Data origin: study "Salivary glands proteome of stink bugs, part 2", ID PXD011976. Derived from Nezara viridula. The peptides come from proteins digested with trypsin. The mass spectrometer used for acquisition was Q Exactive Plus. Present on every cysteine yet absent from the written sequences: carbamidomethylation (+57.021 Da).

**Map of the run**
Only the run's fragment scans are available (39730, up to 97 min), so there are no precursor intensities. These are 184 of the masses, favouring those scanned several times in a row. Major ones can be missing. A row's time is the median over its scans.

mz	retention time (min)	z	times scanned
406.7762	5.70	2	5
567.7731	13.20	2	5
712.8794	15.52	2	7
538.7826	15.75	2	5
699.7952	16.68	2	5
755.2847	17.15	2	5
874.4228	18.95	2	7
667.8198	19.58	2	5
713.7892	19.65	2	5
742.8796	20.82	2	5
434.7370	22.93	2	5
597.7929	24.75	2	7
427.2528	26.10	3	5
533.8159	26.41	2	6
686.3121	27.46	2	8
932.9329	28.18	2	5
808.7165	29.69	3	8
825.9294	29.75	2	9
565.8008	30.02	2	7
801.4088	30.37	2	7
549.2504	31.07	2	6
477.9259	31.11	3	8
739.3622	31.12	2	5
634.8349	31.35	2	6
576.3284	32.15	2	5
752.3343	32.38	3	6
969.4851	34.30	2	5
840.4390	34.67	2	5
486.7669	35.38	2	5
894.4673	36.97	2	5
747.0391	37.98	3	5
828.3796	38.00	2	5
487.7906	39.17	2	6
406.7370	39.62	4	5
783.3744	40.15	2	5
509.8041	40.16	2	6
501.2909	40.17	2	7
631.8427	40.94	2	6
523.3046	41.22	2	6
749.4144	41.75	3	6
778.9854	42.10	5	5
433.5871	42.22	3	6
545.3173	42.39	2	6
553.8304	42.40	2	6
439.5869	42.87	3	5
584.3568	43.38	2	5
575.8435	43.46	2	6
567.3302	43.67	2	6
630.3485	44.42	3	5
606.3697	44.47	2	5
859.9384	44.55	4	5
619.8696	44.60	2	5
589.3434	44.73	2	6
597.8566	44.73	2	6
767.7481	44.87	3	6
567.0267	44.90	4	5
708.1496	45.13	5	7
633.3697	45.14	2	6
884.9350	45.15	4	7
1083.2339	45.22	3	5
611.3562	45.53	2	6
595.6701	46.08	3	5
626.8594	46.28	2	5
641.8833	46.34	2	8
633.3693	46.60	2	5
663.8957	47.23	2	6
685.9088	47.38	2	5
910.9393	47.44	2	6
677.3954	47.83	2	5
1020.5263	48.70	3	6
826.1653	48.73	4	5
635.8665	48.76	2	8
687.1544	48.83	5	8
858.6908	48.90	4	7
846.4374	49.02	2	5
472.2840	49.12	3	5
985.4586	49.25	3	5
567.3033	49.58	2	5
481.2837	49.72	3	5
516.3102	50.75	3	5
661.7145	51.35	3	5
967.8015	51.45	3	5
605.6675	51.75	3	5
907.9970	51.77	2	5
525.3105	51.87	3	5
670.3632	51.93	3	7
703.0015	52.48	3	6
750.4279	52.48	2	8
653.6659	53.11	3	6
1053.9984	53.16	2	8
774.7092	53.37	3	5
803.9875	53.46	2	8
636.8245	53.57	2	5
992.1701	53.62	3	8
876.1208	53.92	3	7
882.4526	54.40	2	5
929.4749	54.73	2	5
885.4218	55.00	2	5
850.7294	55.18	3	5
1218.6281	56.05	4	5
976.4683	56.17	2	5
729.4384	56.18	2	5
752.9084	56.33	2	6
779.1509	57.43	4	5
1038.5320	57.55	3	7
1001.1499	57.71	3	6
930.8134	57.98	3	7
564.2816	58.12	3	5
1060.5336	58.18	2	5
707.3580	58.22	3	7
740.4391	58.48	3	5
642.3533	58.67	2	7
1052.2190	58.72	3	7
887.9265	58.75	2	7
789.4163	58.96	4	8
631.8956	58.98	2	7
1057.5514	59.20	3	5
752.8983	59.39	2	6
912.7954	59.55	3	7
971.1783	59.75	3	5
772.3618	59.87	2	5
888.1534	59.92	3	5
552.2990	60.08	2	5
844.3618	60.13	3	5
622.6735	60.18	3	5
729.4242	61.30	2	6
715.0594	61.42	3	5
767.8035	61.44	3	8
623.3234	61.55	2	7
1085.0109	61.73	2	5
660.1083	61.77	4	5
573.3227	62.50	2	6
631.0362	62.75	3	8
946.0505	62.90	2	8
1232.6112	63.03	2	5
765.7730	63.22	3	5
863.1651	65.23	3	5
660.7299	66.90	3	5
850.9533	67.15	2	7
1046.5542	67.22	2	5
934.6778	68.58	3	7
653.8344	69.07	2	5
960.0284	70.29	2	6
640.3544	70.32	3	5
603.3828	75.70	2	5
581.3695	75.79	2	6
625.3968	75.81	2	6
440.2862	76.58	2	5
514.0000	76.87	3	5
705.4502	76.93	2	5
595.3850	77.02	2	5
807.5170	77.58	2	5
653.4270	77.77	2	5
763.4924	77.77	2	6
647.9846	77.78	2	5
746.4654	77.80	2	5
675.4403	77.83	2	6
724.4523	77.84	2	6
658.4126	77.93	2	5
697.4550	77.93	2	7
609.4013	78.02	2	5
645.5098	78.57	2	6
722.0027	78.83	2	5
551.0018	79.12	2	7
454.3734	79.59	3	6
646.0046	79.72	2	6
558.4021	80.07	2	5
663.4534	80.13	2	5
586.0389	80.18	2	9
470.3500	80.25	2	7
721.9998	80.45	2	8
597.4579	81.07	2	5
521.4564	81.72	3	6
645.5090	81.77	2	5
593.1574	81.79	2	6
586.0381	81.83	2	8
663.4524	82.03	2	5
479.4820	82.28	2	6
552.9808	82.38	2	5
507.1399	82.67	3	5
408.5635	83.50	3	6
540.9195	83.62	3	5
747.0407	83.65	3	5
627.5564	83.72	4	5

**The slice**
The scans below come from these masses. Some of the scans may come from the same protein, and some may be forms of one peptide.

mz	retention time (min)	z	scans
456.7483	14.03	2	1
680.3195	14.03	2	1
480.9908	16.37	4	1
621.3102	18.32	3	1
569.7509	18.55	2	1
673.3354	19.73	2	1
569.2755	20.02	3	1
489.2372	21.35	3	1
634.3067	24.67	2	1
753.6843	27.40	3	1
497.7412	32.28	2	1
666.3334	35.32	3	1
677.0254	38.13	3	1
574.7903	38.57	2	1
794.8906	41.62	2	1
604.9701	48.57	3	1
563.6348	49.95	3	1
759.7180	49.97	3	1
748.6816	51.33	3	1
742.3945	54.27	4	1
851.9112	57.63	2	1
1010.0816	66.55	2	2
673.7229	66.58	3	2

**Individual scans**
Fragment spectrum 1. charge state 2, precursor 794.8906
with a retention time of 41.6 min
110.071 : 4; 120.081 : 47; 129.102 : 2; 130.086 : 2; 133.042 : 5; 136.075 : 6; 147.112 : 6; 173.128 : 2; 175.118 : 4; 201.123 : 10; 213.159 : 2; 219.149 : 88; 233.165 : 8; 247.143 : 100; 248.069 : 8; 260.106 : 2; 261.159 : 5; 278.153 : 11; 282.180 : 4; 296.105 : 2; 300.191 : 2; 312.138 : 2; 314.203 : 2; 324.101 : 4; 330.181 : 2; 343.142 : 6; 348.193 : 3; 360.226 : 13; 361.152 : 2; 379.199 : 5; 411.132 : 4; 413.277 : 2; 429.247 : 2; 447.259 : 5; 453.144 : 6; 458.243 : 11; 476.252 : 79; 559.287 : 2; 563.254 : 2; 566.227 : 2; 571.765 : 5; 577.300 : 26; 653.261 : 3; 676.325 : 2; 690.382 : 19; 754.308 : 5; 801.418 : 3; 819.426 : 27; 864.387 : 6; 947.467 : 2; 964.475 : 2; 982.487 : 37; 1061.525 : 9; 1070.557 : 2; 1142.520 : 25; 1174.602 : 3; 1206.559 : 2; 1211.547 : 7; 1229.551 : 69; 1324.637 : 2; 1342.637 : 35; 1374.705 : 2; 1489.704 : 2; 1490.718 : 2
Explained peaks:
247.143	b2+
219.149	a2+
476.252	y4+
1229.551	y10+
120.081	imm. F
982.487	y8+
1342.637	y11+
819.426	y7+
577.300	y5+
1142.520	y9+
690.382	y6+
360.226	b3+
458.243	y4-H2O+
278.153	y2+
201.123	int. LS
233.165	int. FL-CO
248.069	int. SC
1211.547	y10-H2O+
343.142	int. LSC-H2O
136.075	imm. Y
453.144	int. CYE
147.112	y1+
379.199	y3+
571.765	y9++
447.259	b4+
133.042	imm. C(cam)
261.159	int. FL
411.132	int. SCY
324.101	int. CY
348.193	int. FLS
801.418	y7-H2O+
559.287	y5-H2O+
296.105	int. CY-CO
566.227	int. CYEL
361.152	int. LSC
1490.718	y12+ 13C
130.086	y1-NH3+
1489.704	y12+
173.128	int. LS-CO
129.102	y1-H2O+
429.247	b4-H2O+
964.475	y8-H2O+
330.181	int. FLS-H2O
563.254	y9-NH3++
1324.637	y11-H2O+
Match: VFLSCYELTPTMK
Assignment confidence: secure
Protein: Vacuolar protein sorting-associated protein 26 (NEZAVI_LOCUS1060, A0A9P0E798)

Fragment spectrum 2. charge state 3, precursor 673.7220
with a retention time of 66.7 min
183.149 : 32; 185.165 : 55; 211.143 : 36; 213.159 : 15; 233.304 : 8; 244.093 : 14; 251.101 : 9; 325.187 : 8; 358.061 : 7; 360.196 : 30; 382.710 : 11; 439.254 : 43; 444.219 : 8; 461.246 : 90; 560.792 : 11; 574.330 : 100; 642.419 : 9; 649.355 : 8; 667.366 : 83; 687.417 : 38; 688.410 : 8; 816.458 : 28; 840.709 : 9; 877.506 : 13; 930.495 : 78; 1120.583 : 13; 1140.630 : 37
Explained peaks:
574.330	y5+
461.246	y4+
667.366	int. PLLDID
930.495	y8+
185.165	a2+
439.254	int. PLLD
687.417	y6+
1140.630	y10+
211.143	int. IP
183.149	int. IP-CO
360.196	y3+
816.458	y7+
213.159	b2+
244.093	int. NE
325.187	int. PIN
444.219	y4-NH3+
Match: VIPLLDIDPINELLTQGR
Assignment confidence: probable
Protein: Importin N-terminal domain-containing protein (NEZAVI_LOCUS460, A0A9P0GZ94)

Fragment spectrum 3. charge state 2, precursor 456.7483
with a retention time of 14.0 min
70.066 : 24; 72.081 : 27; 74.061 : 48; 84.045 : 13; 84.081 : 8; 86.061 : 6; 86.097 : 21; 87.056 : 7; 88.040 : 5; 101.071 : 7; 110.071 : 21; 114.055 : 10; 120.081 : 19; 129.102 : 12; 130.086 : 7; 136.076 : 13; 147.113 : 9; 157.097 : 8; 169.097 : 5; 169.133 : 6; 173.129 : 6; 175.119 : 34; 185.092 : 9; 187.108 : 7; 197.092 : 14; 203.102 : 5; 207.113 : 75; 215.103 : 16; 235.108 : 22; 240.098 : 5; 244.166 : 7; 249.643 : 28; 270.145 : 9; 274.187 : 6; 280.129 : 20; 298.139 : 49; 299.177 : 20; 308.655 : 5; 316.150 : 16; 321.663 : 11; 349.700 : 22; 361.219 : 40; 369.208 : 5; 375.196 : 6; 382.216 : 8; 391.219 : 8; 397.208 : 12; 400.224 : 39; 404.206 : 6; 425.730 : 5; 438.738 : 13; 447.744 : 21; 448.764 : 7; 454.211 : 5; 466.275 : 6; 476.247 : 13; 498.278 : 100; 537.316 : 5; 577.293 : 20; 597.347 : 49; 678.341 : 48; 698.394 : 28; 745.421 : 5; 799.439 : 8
Explained peaks:
498.278	y4+
597.347	y5+
298.139	b3-H2O+
74.061	imm. T
361.219	y3+
400.224	y7++
175.119	y1+
249.643	y4++
698.394	y6+
72.081	imm. V
349.700	y6++
447.744	precursor-H2O++
110.071	imm. H
299.177	y5++
215.103	b2+
316.150	b3+
197.092	b2-H2O+
397.208	b4-H2O+
114.055	b1+
185.092	int. TT-H2O
391.219	y7-H2O++
799.439	y7+
187.108	a2+
274.187	y2+
86.061	a1+
203.102	int. TT
Match: [Acetyl]-ATTVHSVR
Assignment confidence: secure
Protein: Anaphase-promoting complex subunit 4-like WD40 domain-containing protein (NEZAVI_LOCUS7439, A0A9P0H978)

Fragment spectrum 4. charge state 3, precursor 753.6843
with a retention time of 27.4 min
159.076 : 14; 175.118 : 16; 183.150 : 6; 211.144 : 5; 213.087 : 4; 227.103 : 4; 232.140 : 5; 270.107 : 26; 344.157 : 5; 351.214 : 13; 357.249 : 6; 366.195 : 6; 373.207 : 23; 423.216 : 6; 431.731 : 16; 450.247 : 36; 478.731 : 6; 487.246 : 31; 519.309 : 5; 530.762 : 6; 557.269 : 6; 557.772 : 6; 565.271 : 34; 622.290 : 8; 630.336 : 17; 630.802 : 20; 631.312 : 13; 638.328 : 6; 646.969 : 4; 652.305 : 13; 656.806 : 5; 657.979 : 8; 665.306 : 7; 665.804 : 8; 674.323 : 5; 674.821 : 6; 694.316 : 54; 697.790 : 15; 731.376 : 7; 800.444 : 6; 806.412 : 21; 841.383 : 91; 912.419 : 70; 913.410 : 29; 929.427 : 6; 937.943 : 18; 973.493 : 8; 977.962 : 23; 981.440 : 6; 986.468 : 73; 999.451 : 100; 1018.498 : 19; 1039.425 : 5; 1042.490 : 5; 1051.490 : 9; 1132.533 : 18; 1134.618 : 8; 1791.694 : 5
Explained peaks:
999.451	y8+
841.383	y6+
986.468	y17++
912.419	y7+
694.316	y5+
450.247	y3+
565.271	y4+
270.107	b3-H2O+
977.962	y17-NH3++
806.412	b8+
630.802	b12++
1018.498	b10+
1132.533	b11+
937.943	y16++
175.118	y1+
159.076	b2+
351.214	int. PPR
622.290	b12-NH3++
657.979	y17+++
665.804	b13-NH3++
665.306	b13-H2O++
557.772	b11-H2O++
929.427	y16-NH3++
981.440	y8-H2O+
674.821	b13++ 13C
638.328	b6+
674.323	b13++
227.103	int. EP
213.087	int. PD
Match: GTEPPRPAPDNQSAFEDFQR
Assignment confidence: secure
Protein: Vacuolar protein sorting-associated protein 26 (NEZAVI_LOCUS1060, A0A9P0E798)

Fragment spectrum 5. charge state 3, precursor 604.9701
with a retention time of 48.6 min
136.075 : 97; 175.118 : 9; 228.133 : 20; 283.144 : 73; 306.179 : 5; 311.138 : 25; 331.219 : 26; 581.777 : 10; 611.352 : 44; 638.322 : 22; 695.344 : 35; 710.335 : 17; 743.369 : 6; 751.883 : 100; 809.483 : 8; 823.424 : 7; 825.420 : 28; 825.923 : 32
Explained peaks:
751.883	y12++
136.075	imm. Y
283.144	a2+
695.344	y11++
825.923	y13++ 13C
825.420	y13++
331.219	y2+
311.138	b2+
638.322	y10++
228.133	int. LN
581.777	y9++
175.118	y1+
743.369	y12-NH3++
Match: YFLNLVLMDEEDRR
Assignment confidence: secure
Protein: Vacuolar protein sorting-associated protein 26 (NEZAVI_LOCUS1060, A0A9P0E798)

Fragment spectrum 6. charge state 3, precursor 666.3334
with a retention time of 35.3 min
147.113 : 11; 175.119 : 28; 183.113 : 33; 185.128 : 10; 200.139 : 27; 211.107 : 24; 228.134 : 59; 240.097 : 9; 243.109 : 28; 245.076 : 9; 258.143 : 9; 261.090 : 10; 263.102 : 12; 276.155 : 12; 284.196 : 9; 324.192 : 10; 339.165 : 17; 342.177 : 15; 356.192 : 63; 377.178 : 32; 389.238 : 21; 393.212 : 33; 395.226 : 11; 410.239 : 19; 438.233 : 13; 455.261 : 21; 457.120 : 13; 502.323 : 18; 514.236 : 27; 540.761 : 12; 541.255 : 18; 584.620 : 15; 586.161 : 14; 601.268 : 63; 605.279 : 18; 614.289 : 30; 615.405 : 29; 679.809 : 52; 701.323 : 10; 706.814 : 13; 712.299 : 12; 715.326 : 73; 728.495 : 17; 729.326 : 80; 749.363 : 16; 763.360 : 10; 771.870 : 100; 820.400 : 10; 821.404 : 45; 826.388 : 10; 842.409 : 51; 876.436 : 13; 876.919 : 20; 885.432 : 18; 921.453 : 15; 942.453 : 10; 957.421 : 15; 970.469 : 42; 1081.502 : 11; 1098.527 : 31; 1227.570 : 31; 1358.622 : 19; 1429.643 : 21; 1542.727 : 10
Explained peaks:
771.870	y13++
729.326	y6+
715.326	y12++
601.268	y5+
356.192	b3+
228.134	b2+
679.809	y11++
842.409	y7+
821.404	y14++
970.469	y8+
377.178	y3+
1227.570	y10+
1098.527	y9+
614.289	y10++
243.109	int. NQ
175.119	y1+
514.236	y4+
200.139	a2+
211.107	b2-NH3+
455.261	b4+
1429.643	y12+
876.919	y15-NH3++
1358.622	y11+
885.432	y15++
541.255	y9-NH3++
605.279	y10-H2O++
339.165	b3-NH3+
342.177	int. NQV
706.814	y12-NH3++
438.233	b4-NH3+
712.299	y6-NH3+
540.761	y9-H2O++
1081.502	y9-NH3+
942.453	y16++
261.090	int. ME
185.128	int. LA
1542.727	y13+
763.360	y13-NH3++
284.196	int. VLA
Match: LNQVLAMEQQIQSHSDR
Assignment confidence: secure
Protein: Importin N-terminal domain-containing protein (NEZAVI_LOCUS460, A0A9P0GZ94)

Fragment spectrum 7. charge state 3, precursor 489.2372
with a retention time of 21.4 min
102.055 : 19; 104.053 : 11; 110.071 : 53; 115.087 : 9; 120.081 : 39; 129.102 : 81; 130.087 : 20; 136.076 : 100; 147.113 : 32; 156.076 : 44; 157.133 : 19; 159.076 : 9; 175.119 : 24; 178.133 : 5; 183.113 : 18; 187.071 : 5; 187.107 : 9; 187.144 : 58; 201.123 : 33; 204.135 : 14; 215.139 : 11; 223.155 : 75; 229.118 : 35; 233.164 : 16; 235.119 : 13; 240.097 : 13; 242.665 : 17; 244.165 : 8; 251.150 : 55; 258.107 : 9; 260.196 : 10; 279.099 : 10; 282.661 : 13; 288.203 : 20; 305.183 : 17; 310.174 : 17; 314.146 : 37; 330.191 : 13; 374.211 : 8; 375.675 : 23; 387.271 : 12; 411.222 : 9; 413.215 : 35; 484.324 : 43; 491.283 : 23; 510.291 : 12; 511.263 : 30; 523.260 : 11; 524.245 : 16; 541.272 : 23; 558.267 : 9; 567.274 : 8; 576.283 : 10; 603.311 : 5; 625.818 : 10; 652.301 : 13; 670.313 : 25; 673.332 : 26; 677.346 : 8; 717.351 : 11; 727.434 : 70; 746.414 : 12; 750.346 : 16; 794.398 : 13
Explained peaks:
136.076	imm. Y
129.102	y1-H2O+
110.071	imm. H
147.113	y1+
511.263	b4+
491.283	y5+
130.087	y1-NH3+
102.055	imm. E
305.183	y3+
204.135	y2+
652.301	int. PLYYD
235.119	b2+
330.191	b3-H2O+
187.107	y2-NH3+
677.346	y7+
Match: HPLYYDGESVTGK
Assignment confidence: secure
Protein: Vacuolar protein sorting-associated protein 26 (NEZAVI_LOCUS1060, A0A9P0E798)

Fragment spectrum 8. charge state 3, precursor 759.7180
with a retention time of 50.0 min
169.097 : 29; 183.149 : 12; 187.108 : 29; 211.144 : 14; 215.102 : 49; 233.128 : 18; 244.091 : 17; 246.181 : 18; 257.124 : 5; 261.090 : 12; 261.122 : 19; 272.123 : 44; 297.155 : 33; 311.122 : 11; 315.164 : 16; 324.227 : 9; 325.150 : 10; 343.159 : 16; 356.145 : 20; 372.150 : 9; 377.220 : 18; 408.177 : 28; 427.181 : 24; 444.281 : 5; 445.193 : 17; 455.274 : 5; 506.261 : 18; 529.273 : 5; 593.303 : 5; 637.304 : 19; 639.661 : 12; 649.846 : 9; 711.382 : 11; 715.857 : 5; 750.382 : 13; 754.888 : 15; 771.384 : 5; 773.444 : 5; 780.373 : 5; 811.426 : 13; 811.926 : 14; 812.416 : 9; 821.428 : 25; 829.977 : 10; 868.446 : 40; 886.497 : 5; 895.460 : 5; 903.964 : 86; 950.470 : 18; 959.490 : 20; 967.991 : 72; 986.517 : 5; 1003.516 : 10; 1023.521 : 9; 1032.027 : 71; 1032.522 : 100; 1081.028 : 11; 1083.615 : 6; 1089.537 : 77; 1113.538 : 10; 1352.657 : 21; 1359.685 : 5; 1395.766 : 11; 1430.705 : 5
Explained peaks:
1032.522	y19++ 13C
903.964	y16++
1089.537	y20++
967.991	y17++
1032.027	y19++
215.102	b2+
272.123	b3+
868.446	y15++
187.108	a2+
169.097	int. PA
821.428	y7+
1352.657	y12+
959.490	y17-NH3++
637.304	y5+
506.261	y4+
246.181	y2+
377.220	y3+
950.470	y8+
244.091	int. DGA
315.164	a4+
343.159	b4+
754.888	y13++
811.926	b16-H2O++
811.426	y14++
750.382	y6+
261.090	int. ME
1081.028	y20-NH3++
1003.516	y18++
325.150	b4-H2O+
1113.538	y9+
812.416	b16-NH3++
1023.521	y19-NH3++
372.150	int. DGAQ
257.124	int. GAQ
895.460	y16-NH3++
455.274	int. ANLR
Match: VDGAQANLRPAAYEALMEMVK
Assignment confidence: secure
Protein: Importin N-terminal domain-containing protein (NEZAVI_LOCUS460, A0A9P0GZ94)

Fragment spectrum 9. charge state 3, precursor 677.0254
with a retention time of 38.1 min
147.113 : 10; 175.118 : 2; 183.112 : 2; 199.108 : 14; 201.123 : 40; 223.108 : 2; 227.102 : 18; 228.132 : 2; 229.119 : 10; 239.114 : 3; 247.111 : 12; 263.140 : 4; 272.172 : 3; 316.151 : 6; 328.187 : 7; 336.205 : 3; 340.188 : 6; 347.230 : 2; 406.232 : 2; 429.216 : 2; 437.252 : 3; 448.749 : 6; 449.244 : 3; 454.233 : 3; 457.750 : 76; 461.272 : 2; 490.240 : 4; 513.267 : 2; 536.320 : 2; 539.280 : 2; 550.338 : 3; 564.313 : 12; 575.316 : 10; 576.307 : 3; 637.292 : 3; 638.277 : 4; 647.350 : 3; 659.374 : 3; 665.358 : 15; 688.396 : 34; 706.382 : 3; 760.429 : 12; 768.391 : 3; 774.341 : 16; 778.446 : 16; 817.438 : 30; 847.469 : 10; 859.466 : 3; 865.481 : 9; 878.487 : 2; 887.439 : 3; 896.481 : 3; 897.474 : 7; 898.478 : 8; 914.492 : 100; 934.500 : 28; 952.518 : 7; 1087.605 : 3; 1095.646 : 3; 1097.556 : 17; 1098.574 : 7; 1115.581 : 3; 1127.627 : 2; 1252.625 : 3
Explained peaks:
914.492	y8+
457.750	y8++
201.123	a2+
688.396	y6+
817.438	y7+
934.500	b9-H2O+
227.102	int. PE
1097.556	b10-H2O+
778.446	b7+
665.358	b6+
199.108	int. PE-CO
564.313	b5+
760.429	b7-H2O+
575.316	y5+
147.113	y1+
229.119	b2+
847.469	b8-H2O+
865.481	b8+
897.474	y8-NH3+
328.187	b3+
952.518	b9+
340.188	int. PEL
448.749	y8-H2O++
647.350	b6-H2O+
449.244	y8-NH3++
239.114	int. HT
1115.581	b10+
437.252	int. VVHT
336.205	int. VVH
896.481	y8-H2O+
454.233	int. PELN
461.272	y4+
347.230	y3+
539.280	y9++
536.320	a5+
Match: DIVVHTLSSYPELNNSIK
Assignment confidence: secure
Protein: Vacuolar protein sorting-associated protein 26 (NEZAVI_LOCUS1060, A0A9P0E798)

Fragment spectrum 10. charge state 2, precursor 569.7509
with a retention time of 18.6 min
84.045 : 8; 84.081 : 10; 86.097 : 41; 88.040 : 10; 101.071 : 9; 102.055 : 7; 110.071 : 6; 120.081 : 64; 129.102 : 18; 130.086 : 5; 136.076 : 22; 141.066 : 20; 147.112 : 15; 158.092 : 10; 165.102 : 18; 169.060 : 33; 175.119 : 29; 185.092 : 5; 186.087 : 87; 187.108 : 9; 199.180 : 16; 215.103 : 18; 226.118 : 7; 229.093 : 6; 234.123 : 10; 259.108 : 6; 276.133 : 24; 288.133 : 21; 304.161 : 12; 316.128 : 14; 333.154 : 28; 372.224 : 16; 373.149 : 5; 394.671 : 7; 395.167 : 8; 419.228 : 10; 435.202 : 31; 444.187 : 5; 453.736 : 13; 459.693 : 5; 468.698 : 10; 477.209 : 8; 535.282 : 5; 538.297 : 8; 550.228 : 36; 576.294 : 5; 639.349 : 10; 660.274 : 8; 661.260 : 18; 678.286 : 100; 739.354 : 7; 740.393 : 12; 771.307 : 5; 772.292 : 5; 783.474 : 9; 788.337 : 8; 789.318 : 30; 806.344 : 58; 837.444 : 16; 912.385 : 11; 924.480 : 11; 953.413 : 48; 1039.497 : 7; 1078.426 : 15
Explained peaks:
678.286	y5+
186.087	b2+
120.081	imm. F
806.344	y6+
953.413	y7+
550.228	y4+
169.060	b2-NH3+
435.202	y3+
789.318	y6-NH3+
175.119	y1+
333.154	b3+
276.133	int. FQ
661.260	y5-NH3+
316.128	b3-NH3+
304.161	y2+
468.698	y7-NH3++
88.040	imm. D
158.092	a2+
101.071	imm. Q
788.337	y6-H2O+
660.274	y5-H2O+
84.045	imm. E-H2O
477.209	y7++
394.671	y6-H2O++
102.055	imm. E
444.187	b4-NH3+
Match: ANFQQDMER
Assignment confidence: secure
Protein: Importin N-terminal domain-containing protein (NEZAVI_LOCUS460, A0A9P0GZ94)

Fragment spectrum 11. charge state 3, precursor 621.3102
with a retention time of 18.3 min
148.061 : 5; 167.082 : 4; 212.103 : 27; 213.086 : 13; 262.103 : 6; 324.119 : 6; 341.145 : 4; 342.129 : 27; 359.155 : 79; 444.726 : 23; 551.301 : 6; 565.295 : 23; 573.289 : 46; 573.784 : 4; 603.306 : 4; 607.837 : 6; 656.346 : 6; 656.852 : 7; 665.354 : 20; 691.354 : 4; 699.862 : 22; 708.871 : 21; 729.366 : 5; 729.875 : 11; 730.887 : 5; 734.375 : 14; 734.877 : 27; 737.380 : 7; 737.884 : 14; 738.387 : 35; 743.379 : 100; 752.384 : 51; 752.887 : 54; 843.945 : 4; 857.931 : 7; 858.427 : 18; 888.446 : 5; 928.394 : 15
Explained peaks:
743.379	b14-H2O++
359.155	y3+
752.887	b14++ 13C
752.384	b14++
342.129	y3-NH3+
212.103	int. PN
565.295	b10++
444.726	b7++
699.862	b13-H2O++
708.871	b13++
665.354	b12++
857.931	b16++
656.852	b12-H2O++ 13C
262.103	y2+
656.346	b12-H2O++
148.061	y1+
888.446	b7+
341.145	y3-H2O+
Match: RHPRPEDGALLSSSPNE
Assignment confidence: probable
Protein: Cytochrome b561 domain-containing protein (NEZAVI_LOCUS8498, A0A9P0HBR8)

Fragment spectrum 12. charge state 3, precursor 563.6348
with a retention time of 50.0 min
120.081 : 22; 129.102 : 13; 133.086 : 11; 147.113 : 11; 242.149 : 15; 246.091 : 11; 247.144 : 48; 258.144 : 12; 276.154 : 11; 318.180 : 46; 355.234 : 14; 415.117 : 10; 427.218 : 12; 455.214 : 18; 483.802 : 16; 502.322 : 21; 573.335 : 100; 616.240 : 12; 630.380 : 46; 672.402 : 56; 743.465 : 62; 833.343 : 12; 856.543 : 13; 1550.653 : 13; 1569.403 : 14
Explained peaks:
743.465	y6+
630.380	y5+
502.322	y4+
483.802	y8-H2O++
355.234	int. QLI
856.543	y7+
129.102	y1-H2O+
258.144	y2-H2O+
616.240	b6-H2O+
833.343	b8+
147.113	y1+
246.091	b2+
276.154	y2+
Match: MNSEATAQLIQILEK
Assignment confidence: secure
Protein: Importin N-terminal domain-containing protein (NEZAVI_LOCUS460, A0A9P0GZ94)

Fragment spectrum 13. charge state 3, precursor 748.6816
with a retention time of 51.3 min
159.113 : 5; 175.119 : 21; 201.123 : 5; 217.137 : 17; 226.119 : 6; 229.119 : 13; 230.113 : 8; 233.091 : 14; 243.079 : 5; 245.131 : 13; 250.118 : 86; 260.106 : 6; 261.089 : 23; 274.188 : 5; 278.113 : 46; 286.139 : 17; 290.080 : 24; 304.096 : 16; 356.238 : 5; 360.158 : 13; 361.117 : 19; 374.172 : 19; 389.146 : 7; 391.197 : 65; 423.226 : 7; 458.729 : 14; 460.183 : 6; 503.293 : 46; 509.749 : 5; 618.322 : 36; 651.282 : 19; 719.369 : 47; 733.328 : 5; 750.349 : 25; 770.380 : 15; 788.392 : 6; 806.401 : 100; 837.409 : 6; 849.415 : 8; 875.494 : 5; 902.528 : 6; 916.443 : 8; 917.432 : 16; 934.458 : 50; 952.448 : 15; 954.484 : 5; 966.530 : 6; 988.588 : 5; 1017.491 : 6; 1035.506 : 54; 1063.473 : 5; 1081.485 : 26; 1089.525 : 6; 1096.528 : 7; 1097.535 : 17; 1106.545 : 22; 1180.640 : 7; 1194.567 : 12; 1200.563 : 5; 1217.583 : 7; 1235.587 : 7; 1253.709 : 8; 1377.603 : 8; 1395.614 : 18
Explained peaks:
806.401	y7+
250.118	a2+
391.197	b3+
1035.506	y9+
934.458	y8+
719.369	y6+
503.293	y4+
278.113	b2+
618.322	y5+
750.349	b6+
290.080	int. CE
261.089	b2-NH3+
1106.545	y10+
175.119	y1+
651.282	b5+
361.117	int. CEA
374.172	b3-NH3+
1395.614	y12+
217.137	int. LM-CO
917.432	y8-NH3+
458.729	y8-H2O++
245.131	int. LM
360.158	int. MEV
229.119	int. EV
230.113	int. TQ
849.415	b7+
1377.603	y12-H2O+
916.443	y8-H2O+
1235.587	y11+
389.146	int. VCE
1217.583	y11-H2O+
1089.525	y10-NH3+
1017.491	y9-H2O+
788.392	y7-H2O+
260.106	b2-H2O+
460.183	int. VCEA
733.328	b6-NH3+
201.123	int. EV-CO
274.188	y2+
509.749	y9-NH3++
Match: NYLMEVVCEATQSTDTQVR
Assignment confidence: secure
Protein: Importin N-terminal domain-containing protein (NEZAVI_LOCUS460, A0A9P0GZ94)

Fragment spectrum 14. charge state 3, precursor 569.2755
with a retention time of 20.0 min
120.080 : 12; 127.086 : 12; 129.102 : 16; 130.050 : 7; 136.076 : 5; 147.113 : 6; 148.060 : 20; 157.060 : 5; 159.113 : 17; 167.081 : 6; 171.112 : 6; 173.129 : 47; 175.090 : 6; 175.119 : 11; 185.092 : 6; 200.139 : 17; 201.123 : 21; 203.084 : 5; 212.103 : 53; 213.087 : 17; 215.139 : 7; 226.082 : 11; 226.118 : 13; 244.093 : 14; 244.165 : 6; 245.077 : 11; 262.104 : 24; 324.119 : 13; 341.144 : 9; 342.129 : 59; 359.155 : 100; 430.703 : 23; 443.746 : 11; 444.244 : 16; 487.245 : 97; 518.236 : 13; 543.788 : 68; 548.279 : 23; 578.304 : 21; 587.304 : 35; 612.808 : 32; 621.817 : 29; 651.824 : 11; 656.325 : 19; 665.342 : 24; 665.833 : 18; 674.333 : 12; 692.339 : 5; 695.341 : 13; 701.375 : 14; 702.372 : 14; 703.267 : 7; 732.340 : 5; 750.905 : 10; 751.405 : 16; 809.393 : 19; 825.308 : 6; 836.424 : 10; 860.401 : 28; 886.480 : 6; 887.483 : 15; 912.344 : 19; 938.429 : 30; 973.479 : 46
Against scan 11, this peptide measures about 156.10 Da lighter. Recurring here: that scan's y1+, y2+ and y3+. Shifted by that mass, divided by the ion's charge: scan 11's b7+ to 732.340 (b6+ here), b10++ to 487.245 (b9++ here), b12++ to 587.304 (b11++ here), b14++ to 674.333 (b13++ here).
Explained peaks:
359.155	y3+
487.245	b9++
543.788	b10++
342.129	y3-NH3+
212.103	int. PN
173.129	int. LS-CO
973.479	b9+
587.304	b11++
621.817	b12-H2O++
860.401	b8+
262.104	y2+
430.703	b8++
578.304	b11-H2O++
201.123	int. LS
148.060	y1+
244.093	y2-H2O+
674.333	b13++
245.077	y2-NH3+
341.144	y3-H2O+
130.050	y1-H2O+
185.092	int. SP
167.081	int. SP-H2O
732.340	b6+
Match: HPRPEDGALLSSSPNE
Assignment confidence: secure
Protein: Cytochrome b561 domain-containing protein (NEZAVI_LOCUS8498, A0A9P0HBR8)

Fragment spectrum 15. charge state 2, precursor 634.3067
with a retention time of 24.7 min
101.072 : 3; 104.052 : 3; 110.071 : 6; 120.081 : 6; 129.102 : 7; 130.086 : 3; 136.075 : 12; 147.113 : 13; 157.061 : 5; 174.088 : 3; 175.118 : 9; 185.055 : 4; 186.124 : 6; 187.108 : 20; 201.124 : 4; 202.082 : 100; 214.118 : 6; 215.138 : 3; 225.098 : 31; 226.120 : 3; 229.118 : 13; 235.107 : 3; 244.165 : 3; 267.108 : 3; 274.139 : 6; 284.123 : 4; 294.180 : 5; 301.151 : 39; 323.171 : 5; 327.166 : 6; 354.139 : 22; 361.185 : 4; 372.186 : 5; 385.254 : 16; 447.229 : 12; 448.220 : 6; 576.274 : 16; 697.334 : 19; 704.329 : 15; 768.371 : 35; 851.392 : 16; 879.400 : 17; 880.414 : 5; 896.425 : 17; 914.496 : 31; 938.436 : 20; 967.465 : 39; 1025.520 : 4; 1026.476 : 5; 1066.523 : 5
Explained peaks:
202.082	b2+
301.151	b3+
967.465	y9+
768.371	y7+
697.334	y6+
896.425	y8+
879.400	y8-NH3+
147.113	y1+
129.102	y1-H2O+
214.118	int. NV
186.124	int. NV-CO
120.081	imm. F
294.180	y2+
372.186	b4+
1066.523	y10+
185.055	b2-NH3+
284.123	b3-NH3+
104.052	imm. M
174.088	a2+
130.086	y1-NH3+
101.072	imm. Q
Match: SNVAQAGTNMFK
Assignment confidence: secure
Protein: Neuropeptide (NEZAVI_LOCUS10465, A0A9P0HGF2)

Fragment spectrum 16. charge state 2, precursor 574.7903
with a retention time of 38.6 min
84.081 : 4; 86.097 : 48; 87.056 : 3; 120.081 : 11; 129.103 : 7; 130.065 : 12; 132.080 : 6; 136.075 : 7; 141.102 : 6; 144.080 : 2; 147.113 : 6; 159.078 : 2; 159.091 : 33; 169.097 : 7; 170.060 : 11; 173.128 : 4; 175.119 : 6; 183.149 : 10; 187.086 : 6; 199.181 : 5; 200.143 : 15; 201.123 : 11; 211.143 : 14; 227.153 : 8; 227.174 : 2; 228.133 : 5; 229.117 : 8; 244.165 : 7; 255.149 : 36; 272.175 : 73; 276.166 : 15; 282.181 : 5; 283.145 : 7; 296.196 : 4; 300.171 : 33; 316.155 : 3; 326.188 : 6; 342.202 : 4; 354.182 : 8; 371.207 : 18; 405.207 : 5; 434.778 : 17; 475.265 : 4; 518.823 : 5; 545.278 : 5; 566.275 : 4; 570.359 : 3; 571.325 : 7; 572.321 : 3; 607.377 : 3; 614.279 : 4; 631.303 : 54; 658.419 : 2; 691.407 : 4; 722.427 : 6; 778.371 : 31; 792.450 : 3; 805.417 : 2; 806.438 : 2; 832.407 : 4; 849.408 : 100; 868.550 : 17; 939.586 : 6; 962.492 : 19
Explained peaks:
849.408	y7+
272.175	a2+
631.303	y5+
86.097	imm. L/I
300.171	b2+
159.091	imm. W
778.371	y6+
962.492	y8+
371.207	b3+
276.166	y2+
120.081	imm. F
175.119	y1+
405.207	y3+
566.275	precursor-NH3++
614.279	y5-NH3+
316.155	y5++
Match: WLAFPEETR
Assignment confidence: secure
Protein: Importin N-terminal domain-containing protein (NEZAVI_LOCUS460, A0A9P0GZ94)

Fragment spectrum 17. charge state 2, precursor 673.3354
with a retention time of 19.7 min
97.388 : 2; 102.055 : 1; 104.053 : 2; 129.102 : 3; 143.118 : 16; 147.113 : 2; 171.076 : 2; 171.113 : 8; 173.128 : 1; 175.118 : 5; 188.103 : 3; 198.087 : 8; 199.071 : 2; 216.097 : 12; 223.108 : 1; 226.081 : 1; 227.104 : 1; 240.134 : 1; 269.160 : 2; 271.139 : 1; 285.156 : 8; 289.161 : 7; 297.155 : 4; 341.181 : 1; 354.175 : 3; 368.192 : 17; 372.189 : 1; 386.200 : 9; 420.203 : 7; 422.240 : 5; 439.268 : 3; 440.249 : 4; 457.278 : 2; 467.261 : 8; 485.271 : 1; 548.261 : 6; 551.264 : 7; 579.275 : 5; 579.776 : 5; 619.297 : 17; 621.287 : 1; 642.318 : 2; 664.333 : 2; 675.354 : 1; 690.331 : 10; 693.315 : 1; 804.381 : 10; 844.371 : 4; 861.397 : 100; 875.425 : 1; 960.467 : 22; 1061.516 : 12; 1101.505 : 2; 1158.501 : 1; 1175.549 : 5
Explained peaks:
861.397	y9+
960.467	y10+
619.297	y6+
368.192	b4-H2O+
143.118	a2+
216.097	int. NT
1061.516	y11+
804.381	y8+
690.331	y7+
386.200	b4+
467.261	b5-H2O+
171.113	b2+
198.087	int. NT-H2O
285.156	b3+
289.161	y3+
420.203	y4+
548.261	y5+
1175.549	y12+
579.776	y12-H2O++ 13C
175.118	y1+
579.275	y12-H2O++
844.371	y9-NH3+
188.103	int. NT-CO
104.053	imm. M
457.278	a5+
664.333	precursor-H2O++
372.189	int. NTVG
271.139	int. VGN
485.271	b5+
Match: GINTVGNAAQMGGR
Assignment confidence: secure
Protein: Neuropeptide (NEZAVI_LOCUS10465, A0A9P0HGF2)

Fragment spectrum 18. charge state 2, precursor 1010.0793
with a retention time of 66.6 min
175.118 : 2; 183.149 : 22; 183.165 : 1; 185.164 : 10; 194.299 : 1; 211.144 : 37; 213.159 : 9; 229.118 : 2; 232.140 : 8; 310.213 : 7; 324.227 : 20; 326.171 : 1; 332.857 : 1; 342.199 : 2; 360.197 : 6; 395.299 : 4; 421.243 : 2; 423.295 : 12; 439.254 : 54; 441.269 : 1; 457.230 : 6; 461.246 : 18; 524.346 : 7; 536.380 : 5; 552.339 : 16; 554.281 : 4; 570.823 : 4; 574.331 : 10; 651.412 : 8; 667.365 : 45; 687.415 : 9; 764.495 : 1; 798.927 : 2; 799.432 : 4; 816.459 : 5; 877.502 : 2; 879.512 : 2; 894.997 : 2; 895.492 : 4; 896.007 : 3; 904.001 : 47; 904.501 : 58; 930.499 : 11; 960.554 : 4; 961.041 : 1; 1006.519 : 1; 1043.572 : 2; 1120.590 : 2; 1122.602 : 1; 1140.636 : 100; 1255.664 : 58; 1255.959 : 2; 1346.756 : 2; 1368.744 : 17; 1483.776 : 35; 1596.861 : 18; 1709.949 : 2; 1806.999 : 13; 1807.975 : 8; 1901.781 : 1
The same neutral mass as scan 2, in a different charge state and at about the same time. Shared peaks include scan 2's b2+, y3+, y4+, y5+, y6+, y7+, y8+ and y10+.
Explained peaks:
1140.636	y10+
1255.664	y11+
904.501	y16++ 13C
439.254	int. PLLD
904.001	y16++
667.365	int. PLLDID
211.144	int. IP
1483.776	y13+
183.149	int. IP-CO
324.227	int. IPL
1596.861	y14+
461.246	y4+
1368.744	y12+
552.339	int. PLLDI
1806.999	y16+
423.295	b4+
930.499	y8+
185.164	a2+
574.331	y5+
687.415	y6+
213.159	b2+
651.412	b6+
232.140	y2+
310.213	b3+
457.230	int. LDID
360.197	y3+
536.380	b5+
816.459	y7+
895.492	y16-NH3++
960.554	y17++
395.299	a4+
570.823	y10++
799.432	y7-NH3+
229.118	int. LD
1709.949	y15+
798.927	y14++
342.199	int. LLD
879.512	b8+
1043.572	y9+
894.997	y16-H2O++
175.118	y1+
326.171	int. IDP
764.495	b7+
Match: VIPLLDIDPINELLTQGR
Assignment confidence: secure
Protein: Importin N-terminal domain-containing protein (NEZAVI_LOCUS460, A0A9P0GZ94)

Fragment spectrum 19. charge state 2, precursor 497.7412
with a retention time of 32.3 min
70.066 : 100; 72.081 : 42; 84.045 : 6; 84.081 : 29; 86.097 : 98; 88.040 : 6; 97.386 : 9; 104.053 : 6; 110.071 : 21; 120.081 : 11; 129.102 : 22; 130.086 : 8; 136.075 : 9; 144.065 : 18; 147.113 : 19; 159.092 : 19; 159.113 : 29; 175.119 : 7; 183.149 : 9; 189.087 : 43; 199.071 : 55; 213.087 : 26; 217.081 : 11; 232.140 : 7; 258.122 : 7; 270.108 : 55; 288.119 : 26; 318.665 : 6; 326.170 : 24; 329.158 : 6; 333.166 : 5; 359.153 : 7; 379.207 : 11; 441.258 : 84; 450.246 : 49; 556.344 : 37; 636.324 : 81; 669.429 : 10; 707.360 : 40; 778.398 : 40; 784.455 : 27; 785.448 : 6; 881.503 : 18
Explained peaks:
636.324	y5+
199.071	b2-H2O+
270.108	b3-H2O+
450.246	y4+
189.087	a2+
778.398	y7+
707.360	y6+
288.119	b3+
159.092	imm. W
379.207	y3+
217.081	b2+
120.081	imm. F
232.140	y2+
359.153	b4+
258.122	int. AW
175.119	y1+
88.040	a1+
318.665	y5++
329.158	int. AAW
Match: DTAAWAFGR
Assignment confidence: secure
Protein: Importin N-terminal domain-containing protein (NEZAVI_LOCUS460, A0A9P0GZ94)
Likely co-fragmented peptide: LPDLPQAIK (2+), giving y1+ 147.113, b3+ 326.170, y5+ 556.344, y6+ 669.429, y7+ 784.455, y8+ 881.503

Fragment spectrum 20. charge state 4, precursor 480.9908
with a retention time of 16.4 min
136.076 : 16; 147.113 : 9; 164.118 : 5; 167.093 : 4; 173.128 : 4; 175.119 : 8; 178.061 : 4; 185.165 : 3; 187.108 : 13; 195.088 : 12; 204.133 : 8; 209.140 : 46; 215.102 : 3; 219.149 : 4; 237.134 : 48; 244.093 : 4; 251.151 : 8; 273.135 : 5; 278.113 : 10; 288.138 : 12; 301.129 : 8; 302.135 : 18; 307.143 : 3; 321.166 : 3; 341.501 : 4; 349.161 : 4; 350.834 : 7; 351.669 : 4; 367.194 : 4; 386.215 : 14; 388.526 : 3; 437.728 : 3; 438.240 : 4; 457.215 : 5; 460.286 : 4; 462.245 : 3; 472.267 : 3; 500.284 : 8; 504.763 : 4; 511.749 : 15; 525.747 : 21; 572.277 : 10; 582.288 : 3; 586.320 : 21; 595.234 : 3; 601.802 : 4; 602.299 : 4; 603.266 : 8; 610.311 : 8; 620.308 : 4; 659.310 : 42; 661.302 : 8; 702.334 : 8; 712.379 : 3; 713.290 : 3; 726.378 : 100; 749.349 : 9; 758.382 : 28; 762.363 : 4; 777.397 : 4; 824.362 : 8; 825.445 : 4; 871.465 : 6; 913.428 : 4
Explained peaks:
659.310	y7+
758.382	y8+
525.747	b10++
302.135	b6++
386.215	y4+
195.088	b2+
572.277	y6+
175.119	y1+
610.311	y12++
702.334	b7+
603.266	b6+
350.834	b10+++
871.465	y9+
457.215	b9++
349.161	int. PNH
167.093	a2+
602.299	y12-NH3++ 13C
244.093	int. GEG
913.428	b9+
504.763	y10++
351.669	b7++
601.802	y12-NH3++
388.526	b11+++
462.245	int. PNHL
582.288	b11++
Match: GHSSPHVPNHLVSGEGGPR
Assignment confidence: secure
Protein: Vacuolar protein sorting-associated protein 26 (NEZAVI_LOCUS1060, A0A9P0E798)

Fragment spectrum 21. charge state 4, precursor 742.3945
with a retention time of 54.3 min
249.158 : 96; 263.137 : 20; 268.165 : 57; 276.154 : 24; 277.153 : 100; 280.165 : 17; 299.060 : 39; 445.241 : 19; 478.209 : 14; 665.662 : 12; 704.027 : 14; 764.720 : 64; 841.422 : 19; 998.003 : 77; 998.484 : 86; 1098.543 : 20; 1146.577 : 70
Explained peaks:
277.153	b2+
249.158	a2+
998.003	y17++
1146.577	y20++
764.720	y20+++
276.154	y2+
445.241	b4-H2O+
841.422	y14++
478.209	y4+
665.662	y17+++
Match: YLVSVLPSLPSEHIESIHNFLLSDEK
Assignment confidence: uncertain
Protein: Large ribosomal subunit protein mL44 (NEZAVI_LOCUS11819, A0A9P0MSQ7), if the peptide is right

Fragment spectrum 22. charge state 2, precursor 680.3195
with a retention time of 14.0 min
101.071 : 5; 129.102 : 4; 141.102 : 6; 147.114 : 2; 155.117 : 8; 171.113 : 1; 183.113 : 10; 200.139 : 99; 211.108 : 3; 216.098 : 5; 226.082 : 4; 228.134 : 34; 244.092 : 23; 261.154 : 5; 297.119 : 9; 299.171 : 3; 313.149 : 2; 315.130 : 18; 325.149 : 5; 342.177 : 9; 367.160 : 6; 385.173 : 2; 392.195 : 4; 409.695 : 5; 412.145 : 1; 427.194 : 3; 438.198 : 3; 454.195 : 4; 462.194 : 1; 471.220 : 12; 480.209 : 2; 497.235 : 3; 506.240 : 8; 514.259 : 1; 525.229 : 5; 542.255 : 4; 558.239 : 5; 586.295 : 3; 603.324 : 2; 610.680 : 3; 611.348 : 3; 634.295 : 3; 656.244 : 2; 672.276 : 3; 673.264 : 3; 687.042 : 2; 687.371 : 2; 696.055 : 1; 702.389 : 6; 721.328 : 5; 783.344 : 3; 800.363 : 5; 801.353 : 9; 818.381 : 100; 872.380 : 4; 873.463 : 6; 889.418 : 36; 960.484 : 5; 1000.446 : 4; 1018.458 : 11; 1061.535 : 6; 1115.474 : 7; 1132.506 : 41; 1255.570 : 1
Explained peaks:
818.381	y7+
200.139	a2+
1132.506	y10+
889.418	y8+
228.134	b2+
244.092	int. NE
315.130	int. NEA
471.220	b4+
1018.458	y9+
342.177	b3+
801.353	y7-NH3+
297.119	int. NEA-H2O
506.240	y4+
1115.474	y10-NH3+
325.149	b3-NH3+
261.154	y2+
101.071	imm. Q
558.239	y10-NH3++
409.695	y7++
216.098	int. SQ
800.363	y7-H2O+
721.328	y6+
525.229	b5-NH3+
392.195	y3+
1000.446	y9-H2O+
226.082	int. NE-H2O
454.195	b4-NH3+
129.102	y1-H2O+
542.255	b5+
427.194	int. PSQN
211.108	b2-NH3+
634.295	y5+
672.276	int. PSQNMN
147.114	y1+
313.149	int. PSQ
385.173	int. EAPS
514.259	a5+
Match: NINEAPSQNMNK
Assignment confidence: secure
Protein: Vacuolar protein sorting-associated protein 26 (NEZAVI_LOCUS1060, A0A9P0E798)
Likely co-fragmented peptide: VAQTSGGGVNSINR (2+), giving b2+ 171.113, b3+ 299.171, y5+ 603.324, y6+ 702.389, y10+ 960.484, y11+ 1061.535

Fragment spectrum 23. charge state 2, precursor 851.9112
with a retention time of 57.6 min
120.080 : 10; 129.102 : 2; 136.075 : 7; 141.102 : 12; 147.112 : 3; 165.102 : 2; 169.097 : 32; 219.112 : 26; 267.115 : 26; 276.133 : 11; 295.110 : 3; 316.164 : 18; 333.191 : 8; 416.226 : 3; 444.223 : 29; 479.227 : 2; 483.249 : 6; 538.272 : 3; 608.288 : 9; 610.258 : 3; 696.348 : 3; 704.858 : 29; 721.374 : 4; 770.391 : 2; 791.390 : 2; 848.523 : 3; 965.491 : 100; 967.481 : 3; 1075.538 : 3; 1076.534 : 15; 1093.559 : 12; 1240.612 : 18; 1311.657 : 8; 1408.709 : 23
Explained peaks:
965.491	y8+
169.097	int. PA
704.858	y12++
444.223	int. PAFQ
219.112	int. AF
267.115	a2+
1408.709	y12+
316.164	int. PAF
1240.612	y10+
1076.534	y9-NH3+
1093.559	y9+
141.102	int. PA-CO
276.133	int. FQ
120.080	imm. F
608.288	y5+
1311.657	y11+
136.075	imm. Y
483.249	y8++
721.374	y6+
147.112	y1+
696.348	y12-NH3++
295.110	b2+
129.102	y1-H2O+
Match: YMPAFQPFLCMGLK
Assignment confidence: secure
Protein: Importin N-terminal domain-containing protein (NEZAVI_LOCUS460, A0A9P0GZ94)

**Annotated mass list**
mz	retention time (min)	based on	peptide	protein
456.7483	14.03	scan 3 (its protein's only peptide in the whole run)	[Acetyl]-ATTVHSVR	Anaphase-promoting complex subunit 4-like WD40 domain-containing protein (A0A9P0H978) (rests on one peptide)
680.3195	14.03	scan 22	NINEAPSQNMNK	Vacuolar protein sorting-associated protein 26 (A0A9P0E798)
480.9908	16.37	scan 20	GHSSPHVPNHLVSGEGGPR	Vacuolar protein sorting-associated protein 26 (A0A9P0E798)
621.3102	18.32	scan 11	RHPRPEDGALLSSSPNE	Cytochrome b561 domain-containing protein (A0A9P0HBR8)
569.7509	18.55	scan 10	ANFQQDMER	Importin N-terminal domain-containing protein (A0A9P0GZ94)
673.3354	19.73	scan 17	GINTVGNAAQMGGR	Neuropeptide (A0A9P0HGF2)
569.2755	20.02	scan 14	HPRPEDGALLSSSPNE	Cytochrome b561 domain-containing protein (A0A9P0HBR8)
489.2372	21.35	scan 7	HPLYYDGESVTGK	Vacuolar protein sorting-associated protein 26 (A0A9P0E798)
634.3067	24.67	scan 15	SNVAQAGTNMFK	Neuropeptide (A0A9P0HGF2)
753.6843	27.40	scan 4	GTEPPRPAPDNQSAFEDFQR	Vacuolar protein sorting-associated protein 26 (A0A9P0E798)
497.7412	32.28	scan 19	DTAAWAFGR	Importin N-terminal domain-containing protein (A0A9P0GZ94)
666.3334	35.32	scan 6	LNQVLAMEQQIQSHSDR	Importin N-terminal domain-containing protein (A0A9P0GZ94)
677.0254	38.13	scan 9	DIVVHTLSSYPELNNSIK	Vacuolar protein sorting-associated protein 26 (A0A9P0E798)
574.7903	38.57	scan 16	WLAFPEETR	Importin N-terminal domain-containing protein (A0A9P0GZ94)
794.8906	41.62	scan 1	VFLSCYELTPTMK	Vacuolar protein sorting-associated protein 26 (A0A9P0E798)
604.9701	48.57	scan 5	YFLNLVLMDEEDRR	Vacuolar protein sorting-associated protein 26 (A0A9P0E798)
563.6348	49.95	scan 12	MNSEATAQLIQILEK	Importin N-terminal domain-containing protein (A0A9P0GZ94)
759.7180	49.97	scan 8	VDGAQANLRPAAYEALMEMVK	Importin N-terminal domain-containing protein (A0A9P0GZ94)
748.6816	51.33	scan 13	NYLMEVVCEATQSTDTQVR	Importin N-terminal domain-containing protein (A0A9P0GZ94)
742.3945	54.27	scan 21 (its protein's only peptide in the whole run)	YLVSVLPSLPSEHIESIHNFLLSDEK (uncertain)	Large ribosomal subunit protein mL44 (A0A9P0MSQ7), if the peptide is right (rests on one peptide)
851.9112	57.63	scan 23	YMPAFQPFLCMGLK	Importin N-terminal domain-containing protein (A0A9P0GZ94)
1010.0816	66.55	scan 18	VIPLLDIDPINELLTQGR	Importin N-terminal domain-containing protein (A0A9P0GZ94)
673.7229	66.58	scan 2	VIPLLDIDPINELLTQGR	Importin N-terminal domain-containing protein (A0A9P0GZ94)

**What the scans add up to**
- Scans 1, 4, 5, 7, 9, 20 and 22: 7 peptides of Vacuolar protein sorting-associated protein 26 (NEZAVI_LOCUS1060, A0A9P0E798). These scans cover residues 37-49, 146-163, 248-260, 270-283, 302-340 and 352-363 of its 386 residues.
- Scans 2, 6, 8, 10, 12, 13, 16, 18, 19 and 23: 9 peptides of Importin N-terminal domain-containing protein (NEZAVI_LOCUS460, A0A9P0GZ94). These scans cover residues 5-19, 90-98, 217-244, 436-444, 528-548, 569-585, 658-671 and 848-865 of its 917 residues.
- Scans 11 and 14: 2 peptides of Cytochrome b561 domain-containing protein (NEZAVI_LOCUS8498, A0A9P0HBR8). These scans cover residues 222-238 of its 238 residues.
- Scans 15 and 17: 2 peptides of Neuropeptide (NEZAVI_LOCUS10465, A0A9P0HGF2). These scans cover residues 59-70 and 129-142 of its 272 residues.